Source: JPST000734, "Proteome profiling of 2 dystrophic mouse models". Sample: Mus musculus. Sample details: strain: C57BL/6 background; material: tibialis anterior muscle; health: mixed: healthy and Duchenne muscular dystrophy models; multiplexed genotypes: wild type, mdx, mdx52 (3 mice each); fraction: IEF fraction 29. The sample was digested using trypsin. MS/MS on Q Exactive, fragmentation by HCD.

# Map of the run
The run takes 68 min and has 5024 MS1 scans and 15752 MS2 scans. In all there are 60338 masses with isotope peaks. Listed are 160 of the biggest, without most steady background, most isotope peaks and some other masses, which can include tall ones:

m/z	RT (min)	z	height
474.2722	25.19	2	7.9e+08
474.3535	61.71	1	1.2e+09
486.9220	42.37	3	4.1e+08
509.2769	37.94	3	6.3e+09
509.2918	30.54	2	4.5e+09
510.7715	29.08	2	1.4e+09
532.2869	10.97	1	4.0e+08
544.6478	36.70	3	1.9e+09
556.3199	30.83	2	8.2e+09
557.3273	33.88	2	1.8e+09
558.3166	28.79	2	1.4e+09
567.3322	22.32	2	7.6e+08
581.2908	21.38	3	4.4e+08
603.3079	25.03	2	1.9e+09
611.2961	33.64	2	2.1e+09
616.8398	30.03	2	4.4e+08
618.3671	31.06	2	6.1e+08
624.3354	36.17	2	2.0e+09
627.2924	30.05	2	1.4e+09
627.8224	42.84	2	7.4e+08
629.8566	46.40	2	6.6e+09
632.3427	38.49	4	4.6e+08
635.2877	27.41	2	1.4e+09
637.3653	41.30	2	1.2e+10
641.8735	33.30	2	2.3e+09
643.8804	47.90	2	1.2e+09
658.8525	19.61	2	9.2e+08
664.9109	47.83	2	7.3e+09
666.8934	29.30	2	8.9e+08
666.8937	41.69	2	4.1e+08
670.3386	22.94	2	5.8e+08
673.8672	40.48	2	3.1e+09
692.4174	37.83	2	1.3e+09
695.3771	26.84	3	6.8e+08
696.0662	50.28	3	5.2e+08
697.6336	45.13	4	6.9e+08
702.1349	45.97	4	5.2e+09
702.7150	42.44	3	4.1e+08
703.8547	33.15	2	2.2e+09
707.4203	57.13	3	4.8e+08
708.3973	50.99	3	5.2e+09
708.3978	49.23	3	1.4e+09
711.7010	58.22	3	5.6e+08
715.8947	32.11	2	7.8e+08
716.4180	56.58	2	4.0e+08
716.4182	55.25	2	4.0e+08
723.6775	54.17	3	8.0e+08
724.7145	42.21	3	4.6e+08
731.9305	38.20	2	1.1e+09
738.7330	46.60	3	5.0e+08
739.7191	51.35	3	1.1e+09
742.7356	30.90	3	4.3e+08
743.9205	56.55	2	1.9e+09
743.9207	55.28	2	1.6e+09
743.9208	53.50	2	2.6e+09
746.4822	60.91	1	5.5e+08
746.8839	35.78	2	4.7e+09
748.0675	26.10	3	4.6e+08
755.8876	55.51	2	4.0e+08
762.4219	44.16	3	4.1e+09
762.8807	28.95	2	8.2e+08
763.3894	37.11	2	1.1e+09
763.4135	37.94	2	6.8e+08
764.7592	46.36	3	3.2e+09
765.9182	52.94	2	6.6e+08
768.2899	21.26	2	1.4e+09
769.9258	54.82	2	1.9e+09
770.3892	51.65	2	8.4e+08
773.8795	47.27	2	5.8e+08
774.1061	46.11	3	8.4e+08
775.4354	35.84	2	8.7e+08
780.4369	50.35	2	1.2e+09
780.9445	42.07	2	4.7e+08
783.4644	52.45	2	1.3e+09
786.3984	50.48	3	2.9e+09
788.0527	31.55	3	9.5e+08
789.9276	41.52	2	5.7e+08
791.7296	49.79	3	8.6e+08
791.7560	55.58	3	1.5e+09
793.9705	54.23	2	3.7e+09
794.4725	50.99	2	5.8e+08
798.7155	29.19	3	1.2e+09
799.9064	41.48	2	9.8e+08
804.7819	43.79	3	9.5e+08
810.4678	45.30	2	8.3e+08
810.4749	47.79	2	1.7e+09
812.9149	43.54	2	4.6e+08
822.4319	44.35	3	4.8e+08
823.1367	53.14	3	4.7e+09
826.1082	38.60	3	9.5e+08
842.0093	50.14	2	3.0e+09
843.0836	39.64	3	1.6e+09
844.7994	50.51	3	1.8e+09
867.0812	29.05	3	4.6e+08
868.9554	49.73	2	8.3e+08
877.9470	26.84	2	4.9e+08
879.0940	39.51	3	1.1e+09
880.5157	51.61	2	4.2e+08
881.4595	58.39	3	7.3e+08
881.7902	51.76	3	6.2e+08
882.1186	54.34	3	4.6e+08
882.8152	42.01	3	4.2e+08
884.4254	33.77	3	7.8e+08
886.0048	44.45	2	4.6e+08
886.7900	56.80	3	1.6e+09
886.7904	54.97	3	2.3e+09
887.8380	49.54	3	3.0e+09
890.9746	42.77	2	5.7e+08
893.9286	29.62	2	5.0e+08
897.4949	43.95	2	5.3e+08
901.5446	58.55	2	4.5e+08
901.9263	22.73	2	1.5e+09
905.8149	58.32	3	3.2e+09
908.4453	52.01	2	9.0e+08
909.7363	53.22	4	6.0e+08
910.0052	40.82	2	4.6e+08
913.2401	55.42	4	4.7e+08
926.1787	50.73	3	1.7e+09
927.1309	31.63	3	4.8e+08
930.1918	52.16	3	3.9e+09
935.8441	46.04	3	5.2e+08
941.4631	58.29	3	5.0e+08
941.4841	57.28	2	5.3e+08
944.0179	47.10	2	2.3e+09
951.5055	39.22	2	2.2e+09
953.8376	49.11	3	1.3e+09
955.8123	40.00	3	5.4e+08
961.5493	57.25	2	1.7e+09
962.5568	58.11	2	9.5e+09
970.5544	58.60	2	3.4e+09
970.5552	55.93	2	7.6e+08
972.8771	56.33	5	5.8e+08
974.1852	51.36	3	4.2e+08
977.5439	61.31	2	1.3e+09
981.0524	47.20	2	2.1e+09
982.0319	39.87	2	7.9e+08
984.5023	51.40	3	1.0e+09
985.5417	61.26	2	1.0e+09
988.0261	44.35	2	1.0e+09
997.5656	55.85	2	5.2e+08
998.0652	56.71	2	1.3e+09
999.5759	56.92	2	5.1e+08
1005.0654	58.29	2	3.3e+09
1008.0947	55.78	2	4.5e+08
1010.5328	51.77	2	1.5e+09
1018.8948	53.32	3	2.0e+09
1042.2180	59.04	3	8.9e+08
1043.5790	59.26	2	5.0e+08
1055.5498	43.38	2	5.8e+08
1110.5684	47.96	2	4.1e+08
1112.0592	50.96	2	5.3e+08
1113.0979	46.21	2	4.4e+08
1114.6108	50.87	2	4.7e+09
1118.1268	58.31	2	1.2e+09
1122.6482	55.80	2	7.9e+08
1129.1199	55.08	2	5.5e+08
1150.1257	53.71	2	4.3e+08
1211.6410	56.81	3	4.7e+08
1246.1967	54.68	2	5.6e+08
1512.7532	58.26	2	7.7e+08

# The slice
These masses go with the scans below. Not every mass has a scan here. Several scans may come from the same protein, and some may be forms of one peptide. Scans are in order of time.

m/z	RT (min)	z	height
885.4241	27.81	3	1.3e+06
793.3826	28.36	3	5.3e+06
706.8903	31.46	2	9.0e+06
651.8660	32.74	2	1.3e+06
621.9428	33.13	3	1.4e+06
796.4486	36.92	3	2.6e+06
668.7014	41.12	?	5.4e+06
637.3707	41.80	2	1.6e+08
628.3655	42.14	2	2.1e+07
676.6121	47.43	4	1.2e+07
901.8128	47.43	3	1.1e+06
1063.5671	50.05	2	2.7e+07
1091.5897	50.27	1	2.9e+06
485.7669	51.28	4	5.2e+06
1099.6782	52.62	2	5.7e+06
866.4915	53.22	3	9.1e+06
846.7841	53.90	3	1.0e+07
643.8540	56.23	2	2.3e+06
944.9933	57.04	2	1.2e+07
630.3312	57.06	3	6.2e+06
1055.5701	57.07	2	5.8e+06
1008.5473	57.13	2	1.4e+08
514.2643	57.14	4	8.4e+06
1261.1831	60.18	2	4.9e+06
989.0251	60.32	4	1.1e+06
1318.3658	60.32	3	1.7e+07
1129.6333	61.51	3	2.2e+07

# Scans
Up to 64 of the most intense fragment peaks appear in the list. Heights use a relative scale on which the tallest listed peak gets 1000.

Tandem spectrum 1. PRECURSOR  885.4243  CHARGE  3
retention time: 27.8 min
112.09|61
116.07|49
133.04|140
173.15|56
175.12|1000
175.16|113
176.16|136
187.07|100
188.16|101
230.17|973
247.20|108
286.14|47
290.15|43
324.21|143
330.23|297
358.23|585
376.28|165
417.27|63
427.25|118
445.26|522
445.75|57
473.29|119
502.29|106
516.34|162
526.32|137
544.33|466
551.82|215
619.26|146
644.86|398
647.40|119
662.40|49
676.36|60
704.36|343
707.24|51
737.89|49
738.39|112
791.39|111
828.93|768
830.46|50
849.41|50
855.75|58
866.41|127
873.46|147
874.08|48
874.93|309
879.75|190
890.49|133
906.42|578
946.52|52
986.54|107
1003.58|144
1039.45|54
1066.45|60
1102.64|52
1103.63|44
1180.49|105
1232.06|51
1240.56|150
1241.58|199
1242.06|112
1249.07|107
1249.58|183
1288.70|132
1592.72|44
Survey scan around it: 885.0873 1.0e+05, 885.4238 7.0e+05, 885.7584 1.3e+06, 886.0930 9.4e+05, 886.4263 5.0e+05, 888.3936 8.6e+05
Sequence: (tmt)-QSVC(cam)SDC(cam)NGEGEVINEK(tmt)DR
Confidence in the match: near certain
Peaks accounted for:
* 175.12 = y1
* 290.15 = y2
* 647.40 = y3
* 324.21 = y3(2+)
* 890.49 = y5
* 445.75 = y5(2+)
* 1003.58 = y6
* 502.29 = y6(2+)
* 1102.64 = y7
* 551.82 = y7(2+)
* 1288.70 = y9
* 644.86 = y9(2+)
* 737.89 = y11(2+)
* 874.93 = y13(2+)
* 358.23 = b1
* 445.26 = b2
* 544.33 = b3
* 704.36 = b4
* 791.39 = b5
* 906.42 = b6
* 1066.45 = b7
* 1180.49 = b8
* 873.46 = y5-NH3
* 986.54 = y6-NH3
* 866.41 = y13-NH3(2+)
* 427.25 = b2-H2O
* 526.32 = b3-H2O
* 1232.06 = b18-NH3(2+)
* 330.23 = a1
* 417.27 = a2
* 516.34 = a3
* 676.36 = a4
* 879.75 = p-NH3(3+)
* 187.07 = internal GE
* 286.14 = internal GEV
* 473.29 = internal K(tmt)D
* 112.09 = imm(R-NH3)
* 133.04 = imm(C(cam))
* 230.17 = tag ion

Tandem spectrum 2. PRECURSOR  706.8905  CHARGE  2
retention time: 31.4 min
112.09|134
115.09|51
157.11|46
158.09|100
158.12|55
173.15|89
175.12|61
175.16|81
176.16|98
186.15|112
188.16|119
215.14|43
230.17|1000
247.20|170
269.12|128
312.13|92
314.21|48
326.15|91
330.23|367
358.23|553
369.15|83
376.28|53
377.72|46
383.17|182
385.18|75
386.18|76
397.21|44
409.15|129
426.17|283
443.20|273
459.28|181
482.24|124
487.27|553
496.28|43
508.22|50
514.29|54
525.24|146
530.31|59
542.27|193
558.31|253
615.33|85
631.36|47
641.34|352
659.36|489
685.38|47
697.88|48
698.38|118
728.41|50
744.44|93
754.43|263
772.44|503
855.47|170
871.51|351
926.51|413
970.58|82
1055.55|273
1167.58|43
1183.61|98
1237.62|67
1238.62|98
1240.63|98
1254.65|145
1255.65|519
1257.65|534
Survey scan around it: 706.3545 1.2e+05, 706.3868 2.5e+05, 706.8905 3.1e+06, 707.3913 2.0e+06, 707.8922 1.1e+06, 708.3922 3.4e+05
Sequence: (tmt)-QEATLVVGGD(-h2o)GR
Confidence in the match: very likely
Peaks accounted for:
* 175.12 = y1
* 386.18 = y4
* 443.20 = y5
* 542.27 = y6
* 641.34 = y7
* 754.43 = y8
* 377.72 = y8(2+)
* 855.47 = y9
* 926.51 = y10
* 1055.55 = y11
* 358.23 = b1
* 487.27 = b2
* 558.31 = b3
* 659.36 = b4
* 772.44 = b5
* 871.51 = b6
* 970.58 = b7
* 157.11 = y1-H2O
* 158.09 = y1-NH3
* 312.13 = y3-NH3
* 369.15 = y4-NH3
* 426.17 = y5-NH3
* 525.24 = y6-NH3
* 330.23 = a1
* 459.28 = a2
* 530.31 = a3
* 631.36 = a4
* 744.44 = a5
* 697.88 = p-H2O(2+)
* 698.38 = p-NH3(2+)
* 215.14 = internal TL
* 314.21 = internal TLV
* 112.09 = imm(R-NH3)
* 230.17 = tag ion

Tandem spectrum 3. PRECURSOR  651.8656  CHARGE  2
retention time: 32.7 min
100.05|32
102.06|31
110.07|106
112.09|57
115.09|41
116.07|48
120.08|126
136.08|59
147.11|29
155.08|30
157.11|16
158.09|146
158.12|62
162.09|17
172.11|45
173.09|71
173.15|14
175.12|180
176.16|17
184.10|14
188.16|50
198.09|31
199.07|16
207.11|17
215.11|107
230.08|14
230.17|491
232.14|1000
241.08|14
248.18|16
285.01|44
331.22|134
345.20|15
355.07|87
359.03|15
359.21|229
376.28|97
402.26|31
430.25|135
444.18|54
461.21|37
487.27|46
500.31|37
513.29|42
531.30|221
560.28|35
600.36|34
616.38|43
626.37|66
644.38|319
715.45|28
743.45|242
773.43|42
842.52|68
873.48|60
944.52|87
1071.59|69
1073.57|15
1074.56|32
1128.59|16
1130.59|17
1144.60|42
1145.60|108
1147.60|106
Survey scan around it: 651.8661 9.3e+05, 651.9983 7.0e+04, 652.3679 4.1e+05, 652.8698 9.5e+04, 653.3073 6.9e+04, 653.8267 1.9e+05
Sequence: (tmt)-EATLVVGGDGR
Confidence in the match: near certain
Peaks accounted for:
* 175.12 = y1
* 232.14 = y2
* 461.21 = y5
* 560.28 = y6
* 873.48 = y9
* 944.52 = y10
* 359.21 = b1
* 430.25 = b2
* 531.30 = b3
* 644.38 = b4
* 743.45 = b5
* 842.52 = b6
* 1071.59 = b9
* 157.11 = y1-H2O
* 158.09 = y1-NH3
* 215.11 = y2-NH3
* 444.18 = y5-NH3
* 513.29 = b3-H2O
* 626.37 = b4-H2O
* 331.22 = a1
* 402.26 = a2
* 616.38 = a4
* 715.45 = a5
* 155.08 = internal AT-H2O
* 173.09 = internal AT
* 230.08 = internal GGD
* 102.06 = imm(E)
* 112.09 = imm(R-NH3)
* 230.17 = tag ion

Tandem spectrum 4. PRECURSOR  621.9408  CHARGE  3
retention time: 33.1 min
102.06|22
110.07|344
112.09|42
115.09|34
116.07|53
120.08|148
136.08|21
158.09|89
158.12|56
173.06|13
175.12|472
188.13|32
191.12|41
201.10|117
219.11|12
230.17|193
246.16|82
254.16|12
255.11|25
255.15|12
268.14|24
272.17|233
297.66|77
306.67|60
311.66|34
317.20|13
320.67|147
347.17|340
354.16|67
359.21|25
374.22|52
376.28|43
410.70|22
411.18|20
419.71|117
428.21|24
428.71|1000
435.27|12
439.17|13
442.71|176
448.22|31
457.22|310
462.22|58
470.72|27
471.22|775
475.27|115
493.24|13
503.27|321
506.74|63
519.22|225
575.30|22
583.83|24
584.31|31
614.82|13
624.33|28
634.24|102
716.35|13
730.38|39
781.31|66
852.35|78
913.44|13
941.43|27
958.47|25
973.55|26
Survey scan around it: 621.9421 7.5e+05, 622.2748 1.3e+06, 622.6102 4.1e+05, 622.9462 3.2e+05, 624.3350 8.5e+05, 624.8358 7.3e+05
Sequence: (tmt)-SGEHD(-h2o)FGAAFDGDGDR
Confidence in the match: very likely
Peaks accounted for:
* 175.12 = y1
* 347.17 = y3
* 519.22 = y5
* 634.24 = y6
* 781.31 = y7
* 852.35 = y8
* 317.20 = b1
* 374.22 = b2
* 503.27 = b3
* 320.67 = b4(2+)
* 442.71 = b6(2+)
* 941.43 = b7
* 471.22 = b7(2+)
* 506.74 = b8(2+)
* 158.09 = y1-NH3
* 311.66 = b4-H2O(2+)
* 462.22 = b7-H2O(2+)
* 475.27 = a3
* 913.44 = a7
* 173.06 = internal DG
* 191.12 = internal AF-CO
* 219.11 = internal AF
* 439.17 = internal HD(-h2o)FG
* 102.06 = imm(E)
* 110.07 = imm(H)
* 112.09 = imm(R-NH3)
* 120.08 = imm(F)
* 230.17 = tag ion

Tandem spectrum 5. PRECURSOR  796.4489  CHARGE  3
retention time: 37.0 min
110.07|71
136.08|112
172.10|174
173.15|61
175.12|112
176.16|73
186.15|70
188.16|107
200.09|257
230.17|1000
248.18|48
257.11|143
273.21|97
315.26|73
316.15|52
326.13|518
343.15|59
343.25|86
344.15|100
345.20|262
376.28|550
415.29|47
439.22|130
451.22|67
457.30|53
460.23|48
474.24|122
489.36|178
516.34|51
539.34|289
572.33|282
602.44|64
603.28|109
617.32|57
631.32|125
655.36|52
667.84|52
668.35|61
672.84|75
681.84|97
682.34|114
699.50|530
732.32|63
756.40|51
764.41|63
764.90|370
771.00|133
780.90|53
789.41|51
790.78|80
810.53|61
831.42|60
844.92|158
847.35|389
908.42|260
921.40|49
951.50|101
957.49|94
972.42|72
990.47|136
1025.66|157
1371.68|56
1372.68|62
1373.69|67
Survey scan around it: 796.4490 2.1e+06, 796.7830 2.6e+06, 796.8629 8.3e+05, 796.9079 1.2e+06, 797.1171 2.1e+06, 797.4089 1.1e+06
Sequence: (tmt)-DEEEDGK(tmt)TPTQPLLK(tmt)
Confidence in the match: near certain
Peaks accounted for:
* 376.28 = y1
* 489.36 = y2
* 602.44 = y3
* 699.50 = y4
* 1025.66 = y7
* 771.00 = y10(2+)
* 345.20 = b1
* 474.24 = b2
* 603.28 = b3
* 732.32 = b4
* 847.35 = b5
* 631.32 = b7(2+)
* 681.84 = b8(2+)
* 780.90 = b10(2+)
* 844.92 = b11(2+)
* 810.53 = y5-NH3
* 672.84 = b8-H2O(2+)
* 790.78 = p-NH3(3+)
* 516.34 = internal GK(tmt)T
* 230.17 = tag ion
* 682.34 = b8(2+)+i

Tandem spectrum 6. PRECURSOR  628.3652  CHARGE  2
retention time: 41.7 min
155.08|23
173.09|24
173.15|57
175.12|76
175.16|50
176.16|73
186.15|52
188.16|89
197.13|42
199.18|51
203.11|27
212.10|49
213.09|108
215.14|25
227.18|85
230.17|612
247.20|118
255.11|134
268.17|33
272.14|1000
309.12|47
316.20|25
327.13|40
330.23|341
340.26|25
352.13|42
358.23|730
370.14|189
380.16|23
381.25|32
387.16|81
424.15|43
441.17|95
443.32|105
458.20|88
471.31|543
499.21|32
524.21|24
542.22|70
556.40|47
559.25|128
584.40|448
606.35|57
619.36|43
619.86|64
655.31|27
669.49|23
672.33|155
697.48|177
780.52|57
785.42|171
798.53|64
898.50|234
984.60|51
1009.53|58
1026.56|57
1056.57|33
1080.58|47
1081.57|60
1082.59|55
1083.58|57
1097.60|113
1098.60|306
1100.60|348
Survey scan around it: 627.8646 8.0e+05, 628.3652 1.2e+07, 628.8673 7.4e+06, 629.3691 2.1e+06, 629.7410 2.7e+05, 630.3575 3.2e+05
Sequence: (tmt)-QLLLTADD(-h2o)R
Confidence in the match: very likely
Peaks accounted for:
* 175.12 = y1
* 272.14 = y2
* 387.16 = y3
* 458.20 = y4
* 559.25 = y5
* 672.33 = y6
* 785.42 = y7
* 898.50 = y8
* 358.23 = b1
* 471.31 = b2
* 584.40 = b3
* 697.48 = b4
* 798.53 = b5
* 984.60 = b7
* 255.11 = y2-NH3
* 370.14 = y3-NH3
* 441.17 = y4-NH3
* 542.22 = y5-NH3
* 655.31 = y6-NH3
* 780.52 = b5-H2O
* 330.23 = a1
* 443.32 = a2
* 556.40 = a3
* 669.49 = a4
* 619.36 = p-H2O(2+)
* 619.86 = p-NH3(2+)
* 155.08 = internal TA-H2O
* 173.09 = internal TA
* 197.13 = internal LT-H2O
* 199.18 = internal LL-CO
* 215.14 = internal LT
* 227.18 = internal LL
* 340.26 = internal LLL
* 230.17 = tag ion

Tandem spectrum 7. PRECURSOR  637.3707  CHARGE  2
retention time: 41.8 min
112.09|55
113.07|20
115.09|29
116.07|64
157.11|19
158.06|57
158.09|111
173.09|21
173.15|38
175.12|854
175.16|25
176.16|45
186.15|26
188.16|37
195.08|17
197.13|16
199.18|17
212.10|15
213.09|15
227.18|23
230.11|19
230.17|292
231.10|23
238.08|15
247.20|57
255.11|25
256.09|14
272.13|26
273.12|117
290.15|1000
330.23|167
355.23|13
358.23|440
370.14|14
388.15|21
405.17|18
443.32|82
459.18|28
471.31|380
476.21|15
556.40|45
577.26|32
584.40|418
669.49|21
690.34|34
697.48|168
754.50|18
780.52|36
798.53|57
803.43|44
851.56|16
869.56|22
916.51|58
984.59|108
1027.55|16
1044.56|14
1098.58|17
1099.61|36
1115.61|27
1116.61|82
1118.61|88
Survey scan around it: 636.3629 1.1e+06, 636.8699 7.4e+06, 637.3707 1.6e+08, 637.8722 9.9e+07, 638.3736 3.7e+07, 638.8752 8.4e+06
Against scan 6, the neutral mass is about 18.01 Da heavier. Shared peaks include that scan's b1, b2, b3, b4, b5, b7 and y1. Shifted by that mass: scan 6's y2 to 290.15, y3 to 405.17, y4 to 476.21, y5 to 577.26, y6 to 690.34.
Sequence: (tmt)-QLLLTADDR
Confidence in the match: near certain
Peaks accounted for:
* 175.12 = y1
* 290.15 = y2
* 405.17 = y3
* 476.21 = y4
* 577.26 = y5
* 690.34 = y6
* 803.43 = y7
* 916.51 = y8
* 358.23 = b1
* 471.31 = b2
* 584.40 = b3
* 697.48 = b4
* 798.53 = b5
* 869.56 = b6
* 984.59 = b7
* 1099.61 = b8
* 157.11 = y1-H2O
* 158.09 = y1-NH3
* 272.13 = y2-H2O
* 273.12 = y2-NH3
* 388.15 = y3-NH3
* 459.18 = y4-NH3
* 780.52 = b5-H2O
* 851.56 = b6-H2O
* 330.23 = a1
* 443.32 = a2
* 556.40 = a3
* 669.49 = a4
* 173.09 = internal TA
* 199.18 = internal LL-CO
* 227.18 = internal LL
* 112.09 = imm(R-NH3)
* 230.17 = tag ion

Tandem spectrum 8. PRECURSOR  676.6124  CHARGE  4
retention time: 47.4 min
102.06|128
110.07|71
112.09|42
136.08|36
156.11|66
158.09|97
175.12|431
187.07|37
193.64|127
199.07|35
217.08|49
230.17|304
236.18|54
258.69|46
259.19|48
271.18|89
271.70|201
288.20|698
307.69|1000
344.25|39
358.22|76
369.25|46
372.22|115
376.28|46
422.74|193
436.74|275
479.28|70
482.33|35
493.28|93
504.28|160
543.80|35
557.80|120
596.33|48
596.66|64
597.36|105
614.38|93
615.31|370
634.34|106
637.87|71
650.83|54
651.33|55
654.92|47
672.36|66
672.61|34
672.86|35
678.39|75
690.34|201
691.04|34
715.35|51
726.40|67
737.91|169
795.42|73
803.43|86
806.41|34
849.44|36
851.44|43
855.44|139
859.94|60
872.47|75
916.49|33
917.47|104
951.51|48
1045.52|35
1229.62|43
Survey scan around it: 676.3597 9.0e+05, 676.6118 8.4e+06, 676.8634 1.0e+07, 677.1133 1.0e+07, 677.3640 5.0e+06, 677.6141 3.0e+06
Sequence: (tmt)-RLDEELEDAEK(tmt)NLGESEIR
Confidence in the match: near certain
Peaks accounted for:
* 175.12 = y1
* 288.20 = y2
* 504.28 = y4
* 690.34 = y6
* 803.43 = y7
* 917.47 = y8
* 637.87 = y9(2+)
* 737.91 = y11(2+)
* 795.42 = y12(2+)
* 859.94 = y13(2+)
* 916.49 = y14(2+)
* 1045.52 = y16(2+)
* 193.64 = b1(2+)
* 614.38 = b3
* 307.69 = b3(2+)
* 372.22 = b4(2+)
* 872.47 = b5
* 436.74 = b5(2+)
* 493.28 = b6(2+)
* 557.80 = b7(2+)
* 1229.62 = b8
* 615.31 = b8(2+)
* 650.83 = b9(2+)
* 715.35 = b10(2+)
* 596.33 = b11(3+)
* 634.34 = b12(3+)
* 691.04 = b14(3+)
* 158.09 = y1-NH3
* 271.18 = y2-NH3
* 851.44 = y13-NH3(2+)
* 482.33 = b2-NH3
* 597.36 = b3-NH3
* 726.40 = b4-NH3
* 855.44 = b5-NH3
* 187.07 = internal DA
* 199.07 = internal ES-H2O
* 217.08 = internal ES
* 102.06 = imm(E)
* 112.09 = imm(R-NH3)
* 230.17 = tag ion
* 596.66 = b11(3+)+i
* 651.33 = b9(2+)+i

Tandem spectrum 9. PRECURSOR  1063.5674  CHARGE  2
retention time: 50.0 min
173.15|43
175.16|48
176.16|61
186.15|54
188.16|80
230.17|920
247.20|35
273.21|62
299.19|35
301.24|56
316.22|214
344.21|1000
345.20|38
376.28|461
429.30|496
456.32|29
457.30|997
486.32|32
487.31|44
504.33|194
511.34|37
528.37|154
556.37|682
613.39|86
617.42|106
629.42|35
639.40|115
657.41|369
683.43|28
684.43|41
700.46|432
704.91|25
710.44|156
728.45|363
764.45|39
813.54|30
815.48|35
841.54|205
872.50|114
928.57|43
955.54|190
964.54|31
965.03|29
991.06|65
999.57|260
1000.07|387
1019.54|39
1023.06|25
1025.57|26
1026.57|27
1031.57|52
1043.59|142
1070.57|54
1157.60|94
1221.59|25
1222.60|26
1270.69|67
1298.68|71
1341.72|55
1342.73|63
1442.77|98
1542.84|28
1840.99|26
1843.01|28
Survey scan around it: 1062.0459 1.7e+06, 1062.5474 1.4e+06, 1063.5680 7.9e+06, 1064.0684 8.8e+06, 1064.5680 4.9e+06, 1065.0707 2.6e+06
Sequence: (tmt)-NLVTALSDM(ox)GDM(ox)LQK(tmt)
Confidence in the match: near certain
Peaks accounted for:
* 376.28 = y1
* 504.33 = y2
* 617.42 = y3
* 764.45 = y4
* 344.21 = b1
* 457.30 = b2
* 556.37 = b3
* 657.41 = b4
* 728.45 = b5
* 841.54 = b6
* 928.57 = b7
* 1043.59 = b8
* 486.32 = y2-H2O
* 487.31 = y2-NH3
* 815.48 = y5-CH4SO
* 872.50 = y6-CH4SO
* 1019.54 = y7-CH4SO
* 1221.59 = y9-CH4SO
* 639.40 = b4-H2O
* 710.44 = b5-H2O
* 1026.57 = b8-NH3
* 1298.68 = b11-CH4SO
* 316.22 = a1
* 429.30 = a2
* 528.37 = a3
* 629.42 = a4
* 700.46 = a5
* 813.54 = a6
* 1031.57 = p-CH4SO(2+)
* 230.17 = tag ion
* 1222.60 = y9-CH4SO+i

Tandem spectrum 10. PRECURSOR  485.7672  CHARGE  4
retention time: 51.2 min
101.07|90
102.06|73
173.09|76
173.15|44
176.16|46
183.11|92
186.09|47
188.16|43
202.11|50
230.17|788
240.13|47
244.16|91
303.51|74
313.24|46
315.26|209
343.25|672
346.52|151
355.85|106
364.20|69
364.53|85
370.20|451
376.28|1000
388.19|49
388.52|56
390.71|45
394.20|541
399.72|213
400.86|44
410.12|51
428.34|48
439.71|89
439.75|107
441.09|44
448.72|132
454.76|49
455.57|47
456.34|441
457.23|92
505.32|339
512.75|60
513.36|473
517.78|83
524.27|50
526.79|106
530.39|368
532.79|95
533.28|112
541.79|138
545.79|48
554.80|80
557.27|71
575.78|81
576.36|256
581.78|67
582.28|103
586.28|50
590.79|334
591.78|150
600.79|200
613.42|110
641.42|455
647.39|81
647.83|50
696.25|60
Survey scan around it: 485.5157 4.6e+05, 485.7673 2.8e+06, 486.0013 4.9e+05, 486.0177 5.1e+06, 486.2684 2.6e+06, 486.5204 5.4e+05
Sequence: not identified

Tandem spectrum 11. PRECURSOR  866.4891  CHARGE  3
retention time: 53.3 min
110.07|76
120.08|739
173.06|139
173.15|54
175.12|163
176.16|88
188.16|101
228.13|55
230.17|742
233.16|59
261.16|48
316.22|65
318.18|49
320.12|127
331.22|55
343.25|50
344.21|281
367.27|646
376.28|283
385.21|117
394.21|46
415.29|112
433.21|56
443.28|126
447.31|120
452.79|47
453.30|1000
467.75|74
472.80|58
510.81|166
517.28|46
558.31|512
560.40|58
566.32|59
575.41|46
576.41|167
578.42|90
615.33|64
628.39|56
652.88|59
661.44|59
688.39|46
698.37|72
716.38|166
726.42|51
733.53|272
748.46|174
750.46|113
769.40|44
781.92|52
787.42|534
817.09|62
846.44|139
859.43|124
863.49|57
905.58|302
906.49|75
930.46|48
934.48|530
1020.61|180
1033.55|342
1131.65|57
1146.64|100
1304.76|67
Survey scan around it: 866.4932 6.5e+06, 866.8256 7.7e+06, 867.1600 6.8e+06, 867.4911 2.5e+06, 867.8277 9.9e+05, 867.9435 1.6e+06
Sequence: (tmt)-NVDGTAFVIFGVQDGDK(tmt)K(tmt)
Confidence in the match: near certain
Peaks accounted for:
* 376.28 = y1
* 733.53 = y2
* 367.27 = y2(2+)
* 905.58 = y4
* 453.30 = y4(2+)
* 1020.61 = y5
* 510.81 = y5(2+)
* 1304.76 = y8
* 652.88 = y8(2+)
* 726.42 = y9(2+)
* 344.21 = b1
* 443.28 = b2
* 558.31 = b3
* 615.33 = b4
* 716.38 = b5
* 787.42 = b6
* 934.48 = b7
* 1033.55 = b8
* 1146.64 = b9
* 1131.65 = y6-NH3
* 566.32 = y6-NH3(2+)
* 698.37 = b5-H2O
* 769.40 = b6-H2O
* 316.22 = a1
* 415.29 = a2
* 688.39 = a5
* 906.49 = a7
* 173.06 = internal DG
* 228.13 = internal VQ
* 233.16 = internal IF-CO
* 261.16 = internal IF
* 318.18 = internal AFV
* 120.08 = imm(F)
* 230.17 = tag ion

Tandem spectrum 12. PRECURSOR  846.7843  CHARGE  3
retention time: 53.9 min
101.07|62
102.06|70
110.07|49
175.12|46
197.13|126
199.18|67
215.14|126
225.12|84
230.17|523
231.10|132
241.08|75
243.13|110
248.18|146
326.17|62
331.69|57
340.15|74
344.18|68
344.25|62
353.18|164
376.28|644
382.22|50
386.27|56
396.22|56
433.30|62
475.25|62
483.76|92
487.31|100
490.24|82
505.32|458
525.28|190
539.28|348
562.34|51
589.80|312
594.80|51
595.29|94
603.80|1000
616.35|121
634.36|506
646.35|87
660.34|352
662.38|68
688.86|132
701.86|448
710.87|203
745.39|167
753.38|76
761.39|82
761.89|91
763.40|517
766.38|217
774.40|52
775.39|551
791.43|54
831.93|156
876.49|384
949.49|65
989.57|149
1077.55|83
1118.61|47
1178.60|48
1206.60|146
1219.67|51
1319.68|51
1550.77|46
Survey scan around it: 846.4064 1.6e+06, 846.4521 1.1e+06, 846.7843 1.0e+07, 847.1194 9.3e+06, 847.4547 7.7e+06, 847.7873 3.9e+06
Sequence: (tmt)-RFEETGQELTELLEEEK(tmt)
Confidence in the match: near certain
Peaks accounted for:
* 376.28 = y1
* 505.32 = y2
* 634.36 = y3
* 763.40 = y4
* 876.49 = y5
* 989.57 = y6
* 1118.61 = y7
* 1219.67 = y8
* 386.27 = b1
* 662.38 = b3
* 331.69 = b3(2+)
* 791.43 = b4
* 396.22 = b4(2+)
* 949.49 = b6
* 475.25 = b6(2+)
* 1077.55 = b7
* 539.28 = b7(2+)
* 1206.60 = b8
* 603.80 = b8(2+)
* 1319.68 = b9
* 660.34 = b9(2+)
* 710.87 = b10(2+)
* 775.39 = b11(2+)
* 831.93 = b12(2+)
* 487.31 = y2-H2O
* 616.35 = y3-H2O
* 745.39 = y4-H2O
* 774.40 = b4-NH3
* 594.80 = b8-H2O(2+)
* 595.29 = b8-NH3(2+)
* 701.86 = b10-H2O(2+)
* 766.38 = b11-H2O(2+)
* 1178.60 = a8
* 197.13 = internal LT-H2O
* 215.14 = internal LT
* 225.12 = internal EL-H2O
* 231.10 = internal ET
* 243.13 = internal EL
* 326.17 = internal ELT-H2O
* 344.18 = internal ELT
* 101.07 = imm(Q)
* 102.06 = imm(E)
* 230.17 = tag ion

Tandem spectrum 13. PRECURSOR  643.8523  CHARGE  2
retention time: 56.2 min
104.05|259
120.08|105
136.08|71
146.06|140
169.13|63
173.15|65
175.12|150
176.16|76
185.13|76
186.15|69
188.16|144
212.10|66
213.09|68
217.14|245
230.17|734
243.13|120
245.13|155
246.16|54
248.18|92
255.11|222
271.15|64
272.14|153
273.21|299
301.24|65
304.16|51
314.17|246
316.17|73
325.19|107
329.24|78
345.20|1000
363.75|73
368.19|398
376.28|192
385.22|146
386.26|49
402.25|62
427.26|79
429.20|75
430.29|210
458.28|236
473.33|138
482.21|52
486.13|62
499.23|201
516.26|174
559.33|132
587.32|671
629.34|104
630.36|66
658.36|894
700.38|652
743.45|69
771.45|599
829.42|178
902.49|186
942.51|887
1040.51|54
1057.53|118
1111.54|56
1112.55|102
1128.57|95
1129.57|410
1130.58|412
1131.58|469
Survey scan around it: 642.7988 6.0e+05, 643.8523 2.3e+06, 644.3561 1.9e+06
Sequence: (tmt)-DLEALMLD(-h2o)R
Confidence in the match: very likely
Peaks accounted for:
* 175.12 = y1
* 272.14 = y2
* 385.22 = y3
* 516.26 = y4
* 629.34 = y5
* 700.38 = y6
* 829.42 = y7
* 942.51 = y8
* 345.20 = b1
* 458.28 = b2
* 587.32 = b3
* 658.36 = b4
* 771.45 = b5
* 902.49 = b6
* 255.11 = y2-NH3
* 368.19 = y3-NH3
* 499.23 = y4-NH3
* 430.29 = a2
* 559.33 = a3
* 743.45 = a5
* 185.13 = internal AL
* 217.14 = internal LM-CO
* 243.13 = internal LE
* 245.13 = internal LM
* 314.17 = internal LEA
* 316.17 = internal ALM
* 427.26 = internal LEAL
* 104.05 = imm(M)
* 230.17 = tag ion

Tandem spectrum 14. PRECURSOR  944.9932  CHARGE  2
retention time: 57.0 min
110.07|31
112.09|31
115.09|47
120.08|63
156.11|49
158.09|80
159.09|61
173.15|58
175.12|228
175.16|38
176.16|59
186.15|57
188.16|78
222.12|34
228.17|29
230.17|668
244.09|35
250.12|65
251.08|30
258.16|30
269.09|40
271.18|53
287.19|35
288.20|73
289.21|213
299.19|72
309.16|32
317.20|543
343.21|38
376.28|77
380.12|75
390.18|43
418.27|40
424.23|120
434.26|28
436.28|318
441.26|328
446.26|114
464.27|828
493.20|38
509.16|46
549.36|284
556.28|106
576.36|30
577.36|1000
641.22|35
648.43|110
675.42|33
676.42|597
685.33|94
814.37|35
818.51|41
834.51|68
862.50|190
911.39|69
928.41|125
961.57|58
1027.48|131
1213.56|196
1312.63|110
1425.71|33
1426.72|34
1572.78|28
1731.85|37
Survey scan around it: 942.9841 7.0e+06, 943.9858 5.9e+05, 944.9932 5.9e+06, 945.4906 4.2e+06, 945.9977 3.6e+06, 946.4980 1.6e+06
Sequence: (tmt)-SFLVWVNEEDH(ox)LR
Confidence in the match: very likely
Peaks accounted for:
* 175.12 = y1
* 288.20 = y2
* 441.26 = y3
* 556.28 = y4
* 685.33 = y5
* 814.37 = y6
* 928.41 = y7
* 1027.48 = y8
* 1213.56 = y9
* 1312.63 = y10
* 1425.71 = y11
* 1572.78 = y12
* 317.20 = b1
* 464.27 = b2
* 577.36 = b3
* 676.42 = b4
* 862.50 = b5
* 961.57 = b6
* 158.09 = y1-NH3
* 271.18 = y2-NH3
* 424.23 = y3-NH3
* 911.39 = y7-NH3
* 446.26 = b2-H2O
* 289.21 = a1
* 436.28 = a2
* 549.36 = a3
* 648.43 = a4
* 834.51 = a5
* 244.09 = internal NE
* 269.09 = internal DH(ox)
* 110.07 = imm(H)
* 112.09 = imm(R-NH3)
* 120.08 = imm(F)
* 159.09 = imm(W)
* 230.17 = tag ion
* 1426.72 = y11+i

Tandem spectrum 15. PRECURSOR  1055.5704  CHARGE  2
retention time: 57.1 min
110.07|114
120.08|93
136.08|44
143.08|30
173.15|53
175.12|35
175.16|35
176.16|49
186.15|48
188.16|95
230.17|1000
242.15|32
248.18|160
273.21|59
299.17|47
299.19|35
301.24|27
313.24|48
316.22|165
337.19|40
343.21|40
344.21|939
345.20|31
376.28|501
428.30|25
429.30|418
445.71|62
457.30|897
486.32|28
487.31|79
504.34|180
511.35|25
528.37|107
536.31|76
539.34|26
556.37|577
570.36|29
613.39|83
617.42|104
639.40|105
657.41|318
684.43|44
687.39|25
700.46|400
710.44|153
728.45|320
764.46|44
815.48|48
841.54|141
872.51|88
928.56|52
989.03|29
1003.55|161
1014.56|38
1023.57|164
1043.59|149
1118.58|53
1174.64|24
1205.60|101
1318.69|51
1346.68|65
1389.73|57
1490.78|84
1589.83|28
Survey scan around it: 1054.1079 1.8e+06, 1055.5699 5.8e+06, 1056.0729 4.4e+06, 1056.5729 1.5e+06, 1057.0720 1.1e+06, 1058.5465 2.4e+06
Compared with scan 9, this peptide measures about 15.99 Da lighter. The peaks in common include scan 9's b5, b6, b7, b8, y1, y2, y3 and y4.
Sequence: (tmt)-NLVTALSDMGDM(ox)LQK(tmt)
Confidence in the match: near certain
Peaks accounted for:
* 376.28 = y1
* 504.34 = y2
* 617.42 = y3
* 764.46 = y4
* 344.21 = b1
* 457.30 = b2
* 556.37 = b3
* 657.41 = b4
* 728.45 = b5
* 841.54 = b6
* 928.56 = b7
* 1043.59 = b8
* 1174.64 = b9
* 1346.68 = b11
* 486.32 = y2-H2O
* 487.31 = y2-NH3
* 815.48 = y5-CH4SO
* 872.51 = y6-CH4SO
* 1003.55 = y7-CH4SO
* 1118.58 = y8-CH4SO
* 1205.60 = y9-CH4SO
* 1389.73 = y11-CH4SO
* 1490.78 = y12-CH4SO
* 1589.83 = y13-CH4SO
* 539.34 = b3-NH3
* 639.40 = b4-H2O
* 710.44 = b5-H2O
* 316.22 = a1
* 429.30 = a2
* 528.37 = a3
* 700.46 = a5
* 1318.69 = a11
* 1023.57 = p-CH4SO(2+)
* 242.15 = internal LQ
* 230.17 = tag ion

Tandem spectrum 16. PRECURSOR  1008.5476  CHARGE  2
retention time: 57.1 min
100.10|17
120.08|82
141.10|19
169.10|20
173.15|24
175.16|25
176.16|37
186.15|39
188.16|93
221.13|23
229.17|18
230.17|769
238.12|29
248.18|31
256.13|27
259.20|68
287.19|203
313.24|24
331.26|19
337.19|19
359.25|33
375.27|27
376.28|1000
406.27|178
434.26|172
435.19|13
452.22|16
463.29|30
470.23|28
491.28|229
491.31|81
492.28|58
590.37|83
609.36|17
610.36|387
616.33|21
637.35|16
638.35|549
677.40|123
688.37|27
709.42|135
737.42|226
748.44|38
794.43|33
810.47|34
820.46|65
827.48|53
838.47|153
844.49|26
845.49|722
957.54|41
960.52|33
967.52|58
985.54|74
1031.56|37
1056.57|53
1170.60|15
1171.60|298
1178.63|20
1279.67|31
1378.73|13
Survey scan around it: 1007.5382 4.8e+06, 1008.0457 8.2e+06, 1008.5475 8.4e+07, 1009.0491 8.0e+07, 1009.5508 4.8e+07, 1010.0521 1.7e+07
Sequence: (tmt)-GFGFVTFADPASVDK(tmt)
Confidence in the match: near certain
Peaks accounted for:
* 376.28 = y1
* 491.31 = y2
* 590.37 = y3
* 677.40 = y4
* 748.44 = y5
* 845.49 = y6
* 960.52 = y7
* 1031.56 = y8
* 1178.63 = y9
* 1279.67 = y10
* 1378.73 = y11
* 287.19 = b1
* 434.26 = b2
* 491.28 = b3
* 638.35 = b4
* 737.42 = b5
* 838.47 = b6
* 985.54 = b7
* 1056.57 = b8
* 1171.60 = b9
* 359.25 = y1-NH3
* 827.48 = y6-H2O
* 820.46 = b6-H2O
* 967.52 = b7-H2O
* 259.20 = a1
* 406.27 = a2
* 463.29 = a3
* 610.36 = a4
* 709.42 = a5
* 810.47 = a6
* 957.54 = a7
* 141.10 = internal PA-CO
* 169.10 = internal PA
* 238.12 = internal PAS-H2O
* 256.13 = internal PAS
* 435.19 = internal TFAD
* 470.23 = internal PASVD
* 120.08 = imm(F)
* 230.17 = tag ion

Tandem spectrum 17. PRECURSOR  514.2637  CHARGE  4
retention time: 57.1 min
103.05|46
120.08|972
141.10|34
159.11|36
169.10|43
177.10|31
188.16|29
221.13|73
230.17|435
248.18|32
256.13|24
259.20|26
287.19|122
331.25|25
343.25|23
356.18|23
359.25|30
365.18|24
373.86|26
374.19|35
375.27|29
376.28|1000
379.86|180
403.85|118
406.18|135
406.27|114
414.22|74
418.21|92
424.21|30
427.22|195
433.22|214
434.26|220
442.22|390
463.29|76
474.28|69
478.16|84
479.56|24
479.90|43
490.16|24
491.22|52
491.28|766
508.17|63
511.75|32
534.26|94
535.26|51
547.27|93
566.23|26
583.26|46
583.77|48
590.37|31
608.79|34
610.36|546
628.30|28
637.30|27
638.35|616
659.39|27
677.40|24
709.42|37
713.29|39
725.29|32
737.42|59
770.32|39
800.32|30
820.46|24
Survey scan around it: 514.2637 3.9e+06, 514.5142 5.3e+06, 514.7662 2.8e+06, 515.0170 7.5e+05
Compared with scan 16, the neutral mass is about 37.95 Da heavier. Shared peaks include scan 16's b1, b2, b3, b4, b5, y1, y3 and y4.
Sequence: (tmt)-GFGFVTFADPASVDK(tmt) plus a calcium ion in place of two protons (+37.947 Da), site not determined
Confidence in the match: very likely
Peaks accounted for:
* 376.28 = y1
* 590.37 = y3
* 677.40 = y4
* 535.26 = y8(2+)
* 608.79 = y9(2+)
* 287.19 = b1
* 434.26 = b2
* 491.28 = b3
* 638.35 = b4
* 737.42 = b5
* 359.25 = y1-NH3
* 474.28 = y2-NH3
* 659.39 = y4-H2O
* 491.22 = y7-NH3(2+)
* 820.46 = b6-H2O
* 259.20 = a1
* 406.27 = a2
* 463.29 = a3
* 610.36 = a4
* 709.42 = a5
* 141.10 = internal PA-CO
* 169.10 = internal PA
* 256.13 = internal PAS
* 120.08 = imm(F)
* 230.17 = tag ion

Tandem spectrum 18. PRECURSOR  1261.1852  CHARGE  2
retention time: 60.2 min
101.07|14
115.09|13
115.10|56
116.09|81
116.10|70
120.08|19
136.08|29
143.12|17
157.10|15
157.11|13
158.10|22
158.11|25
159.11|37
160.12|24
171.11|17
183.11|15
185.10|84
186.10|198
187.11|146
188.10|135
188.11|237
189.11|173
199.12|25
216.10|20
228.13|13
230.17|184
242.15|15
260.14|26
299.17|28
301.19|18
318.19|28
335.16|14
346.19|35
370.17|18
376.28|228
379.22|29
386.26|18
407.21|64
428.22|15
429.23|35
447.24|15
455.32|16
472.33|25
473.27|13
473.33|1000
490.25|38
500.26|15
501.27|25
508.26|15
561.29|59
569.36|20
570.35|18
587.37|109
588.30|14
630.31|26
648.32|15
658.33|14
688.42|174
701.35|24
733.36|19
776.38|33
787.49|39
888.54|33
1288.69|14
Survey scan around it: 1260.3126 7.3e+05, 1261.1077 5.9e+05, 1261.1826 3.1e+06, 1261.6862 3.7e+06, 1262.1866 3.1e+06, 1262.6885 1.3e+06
Sequence: none found

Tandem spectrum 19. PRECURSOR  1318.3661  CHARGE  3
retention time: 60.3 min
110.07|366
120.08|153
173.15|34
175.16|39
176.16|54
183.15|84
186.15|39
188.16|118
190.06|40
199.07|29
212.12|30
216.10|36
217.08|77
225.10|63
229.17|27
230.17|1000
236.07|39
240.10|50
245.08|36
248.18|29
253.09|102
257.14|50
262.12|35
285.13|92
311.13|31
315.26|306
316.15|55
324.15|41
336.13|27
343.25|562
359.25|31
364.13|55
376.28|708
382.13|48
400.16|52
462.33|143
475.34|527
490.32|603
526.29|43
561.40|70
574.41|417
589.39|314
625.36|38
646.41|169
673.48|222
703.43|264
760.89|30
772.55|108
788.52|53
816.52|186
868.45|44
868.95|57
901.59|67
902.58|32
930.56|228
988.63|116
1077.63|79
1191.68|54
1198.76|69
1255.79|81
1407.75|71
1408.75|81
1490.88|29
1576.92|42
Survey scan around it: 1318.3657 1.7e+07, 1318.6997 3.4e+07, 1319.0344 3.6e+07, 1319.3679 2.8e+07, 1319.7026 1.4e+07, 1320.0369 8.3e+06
Sequence: (tmt)-LFVGGLNFNTDEQALEDHFSSFGPISEVVVVK(tmt)
Confidence in the match: near certain
Peaks accounted for:
* 376.28 = y1
* 475.34 = y2
* 574.41 = y3
* 673.48 = y4
* 772.55 = y5
* 901.59 = y6
* 988.63 = y7
* 1198.76 = y9
* 1255.79 = y10
* 1576.92 = y13
* 343.25 = b1
* 490.32 = b2
* 589.39 = b3
* 646.41 = b4
* 703.43 = b5
* 816.52 = b6
* 930.56 = b7
* 1077.63 = b8
* 1191.68 = b9
* 1407.75 = b11
* 359.25 = y1-NH3
* 315.26 = a1
* 462.33 = a2
* 561.40 = a3
* 788.52 = a6
* 199.07 = internal TD-H2O
* 216.10 = internal NT
* 217.08 = internal TD
* 225.10 = internal DH-CO
* 245.08 = internal DE
* 253.09 = internal DH
* 257.14 = internal HF-CO
* 262.12 = internal NF
* 285.13 = internal HF
* 316.15 = internal SEV
* 364.13 = internal EDH-H2O
* 382.13 = internal EDH
* 400.16 = internal DHF
* 526.29 = internal PISEV
* 625.36 = internal PISEVV
* 110.07 = imm(H)
* 120.08 = imm(F)
* 230.17 = tag ion
* 1408.75 = b11+i

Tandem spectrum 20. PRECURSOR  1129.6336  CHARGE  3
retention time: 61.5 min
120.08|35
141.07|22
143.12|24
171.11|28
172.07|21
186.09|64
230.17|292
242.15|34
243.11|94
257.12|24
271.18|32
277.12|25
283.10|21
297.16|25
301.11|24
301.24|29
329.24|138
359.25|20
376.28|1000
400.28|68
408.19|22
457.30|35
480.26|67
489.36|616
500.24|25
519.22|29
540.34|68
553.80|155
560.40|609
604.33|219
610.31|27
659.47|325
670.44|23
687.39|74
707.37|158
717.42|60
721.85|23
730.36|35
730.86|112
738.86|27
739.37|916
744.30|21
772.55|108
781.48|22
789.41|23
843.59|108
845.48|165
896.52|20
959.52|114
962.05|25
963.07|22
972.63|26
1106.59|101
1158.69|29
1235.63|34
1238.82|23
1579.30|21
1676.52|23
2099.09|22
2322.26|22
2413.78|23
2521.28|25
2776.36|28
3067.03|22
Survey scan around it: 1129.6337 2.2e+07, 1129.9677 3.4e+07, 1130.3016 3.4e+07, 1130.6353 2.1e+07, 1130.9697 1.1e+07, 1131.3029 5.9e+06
Sequence: (tmt)-VAGM(ox)LQNFEGNAVAAIAGGLVDAEALVALK(tmt)
Confidence in the match: near certain
Peaks accounted for:
* 376.28 = y1
* 489.36 = y2
* 560.40 = y3
* 659.47 = y4
* 772.55 = y5
* 843.59 = y6
* 972.63 = y7
* 1158.69 = y9
* 329.24 = b1
* 400.28 = b2
* 457.30 = b3
* 604.33 = b4
* 717.42 = b5
* 845.48 = b6
* 959.52 = b7
* 1106.59 = b8
* 1235.63 = b9
* 359.25 = y1-NH3
* 540.34 = b4-CH4SO
* 781.48 = b6-CH4SO
* 301.24 = a1
* 143.12 = internal AV-CO
* 171.11 = internal AV
* 172.07 = internal GN
* 186.09 = internal NA
* 242.15 = internal LQ
* 243.11 = internal QN
* 277.12 = internal FE
* 283.10 = internal EGN-H2O
* 301.11 = internal EGN
* 519.22 = internal QNFE
* 120.08 = imm(F)
* 230.17 = tag ion

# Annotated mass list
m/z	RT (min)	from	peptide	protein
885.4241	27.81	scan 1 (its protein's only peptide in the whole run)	(tmt)-QSVC(cam)SDC(cam)NGEGEVINEK(tmt)DR	Dnaja2 (rests on one peptide)
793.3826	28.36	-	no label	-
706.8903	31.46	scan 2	(tmt)-QEATLVVGGD(-h2o)GR	Pgm1
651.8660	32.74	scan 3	(tmt)-EATLVVGGDGR	Pgm1
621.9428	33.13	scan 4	(tmt)-SGEHD(-h2o)FGAAFDGDGDR	Pgm1
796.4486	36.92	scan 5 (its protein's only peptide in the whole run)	(tmt)-DEEEDGK(tmt)TPTQPLLK(tmt)	Slc12a2 (rests on one peptide)
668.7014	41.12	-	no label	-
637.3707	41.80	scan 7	(tmt)-QLLLTADDR	Aldoa
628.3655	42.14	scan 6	(tmt)-QLLLTADD(-h2o)R	Aldoa
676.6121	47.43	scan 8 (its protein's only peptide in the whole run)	(tmt)-RLDEELEDAEK(tmt)NLGESEIR	Psmd6 (rests on one peptide)
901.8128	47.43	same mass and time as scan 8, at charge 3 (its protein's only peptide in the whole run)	(tmt)-RLDEELEDAEK(tmt)NLGESEIR	Psmd6 (rests on one peptide)
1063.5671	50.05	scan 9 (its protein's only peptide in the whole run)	(tmt)-NLVTALSDM(ox)GDM(ox)LQK(tmt)	Col15a1 (rests on one peptide)
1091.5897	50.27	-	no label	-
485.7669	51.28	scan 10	no label	-
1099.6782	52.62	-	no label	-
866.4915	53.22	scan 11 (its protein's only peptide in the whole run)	(tmt)-NVDGTAFVIFGVQDGDK(tmt)K(tmt)	C3 (rests on one peptide)
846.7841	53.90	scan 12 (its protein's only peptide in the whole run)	(tmt)-RFEETGQELTELLEEEK(tmt)	Arl3 (rests on one peptide)
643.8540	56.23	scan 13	(tmt)-DLEALMLD(-h2o)R	Pgm1
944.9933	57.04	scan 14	(tmt)-SFLVWVNEEDH(ox)LR	Ckm
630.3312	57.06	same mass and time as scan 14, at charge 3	(tmt)-SFLVWVNEEDH(ox)LR	Ckm
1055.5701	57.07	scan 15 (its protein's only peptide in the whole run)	(tmt)-NLVTALSDMGDM(ox)LQK(tmt)	Col15a1 (rests on one peptide)
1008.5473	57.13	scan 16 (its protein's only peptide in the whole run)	(tmt)-GFGFVTFADPASVDK(tmt)	Msi2 (rests on one peptide)
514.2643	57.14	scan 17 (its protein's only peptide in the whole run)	(tmt)-GFGFVTFADPASVDK(tmt) with a calcium ion in place of two protons (+37.947 Da); the site is not settled	Msi2 (rests on one peptide)
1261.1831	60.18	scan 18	no label	-
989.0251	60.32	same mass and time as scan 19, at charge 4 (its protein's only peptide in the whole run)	(tmt)-LFVGGLNFNTDEQALEDHFSSFGPISEVVVVK(tmt)	Rbm3 (rests on one peptide)
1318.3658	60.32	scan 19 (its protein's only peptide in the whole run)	(tmt)-LFVGGLNFNTDEQALEDHFSSFGPISEVVVVK(tmt)	Rbm3 (rests on one peptide)
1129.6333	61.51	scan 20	(tmt)-VAGM(ox)LQNFEGNAVAAIAGGLVDAEALVALK(tmt)	Ndufs1

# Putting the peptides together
- Scans 2, 3, 4 and 13: 4 peptides of Phosphoglucomutase-1 (Pgm1, Q9D0F9). These scans cover residues 53-64, 278-293 and 444-452 of its 562 residues.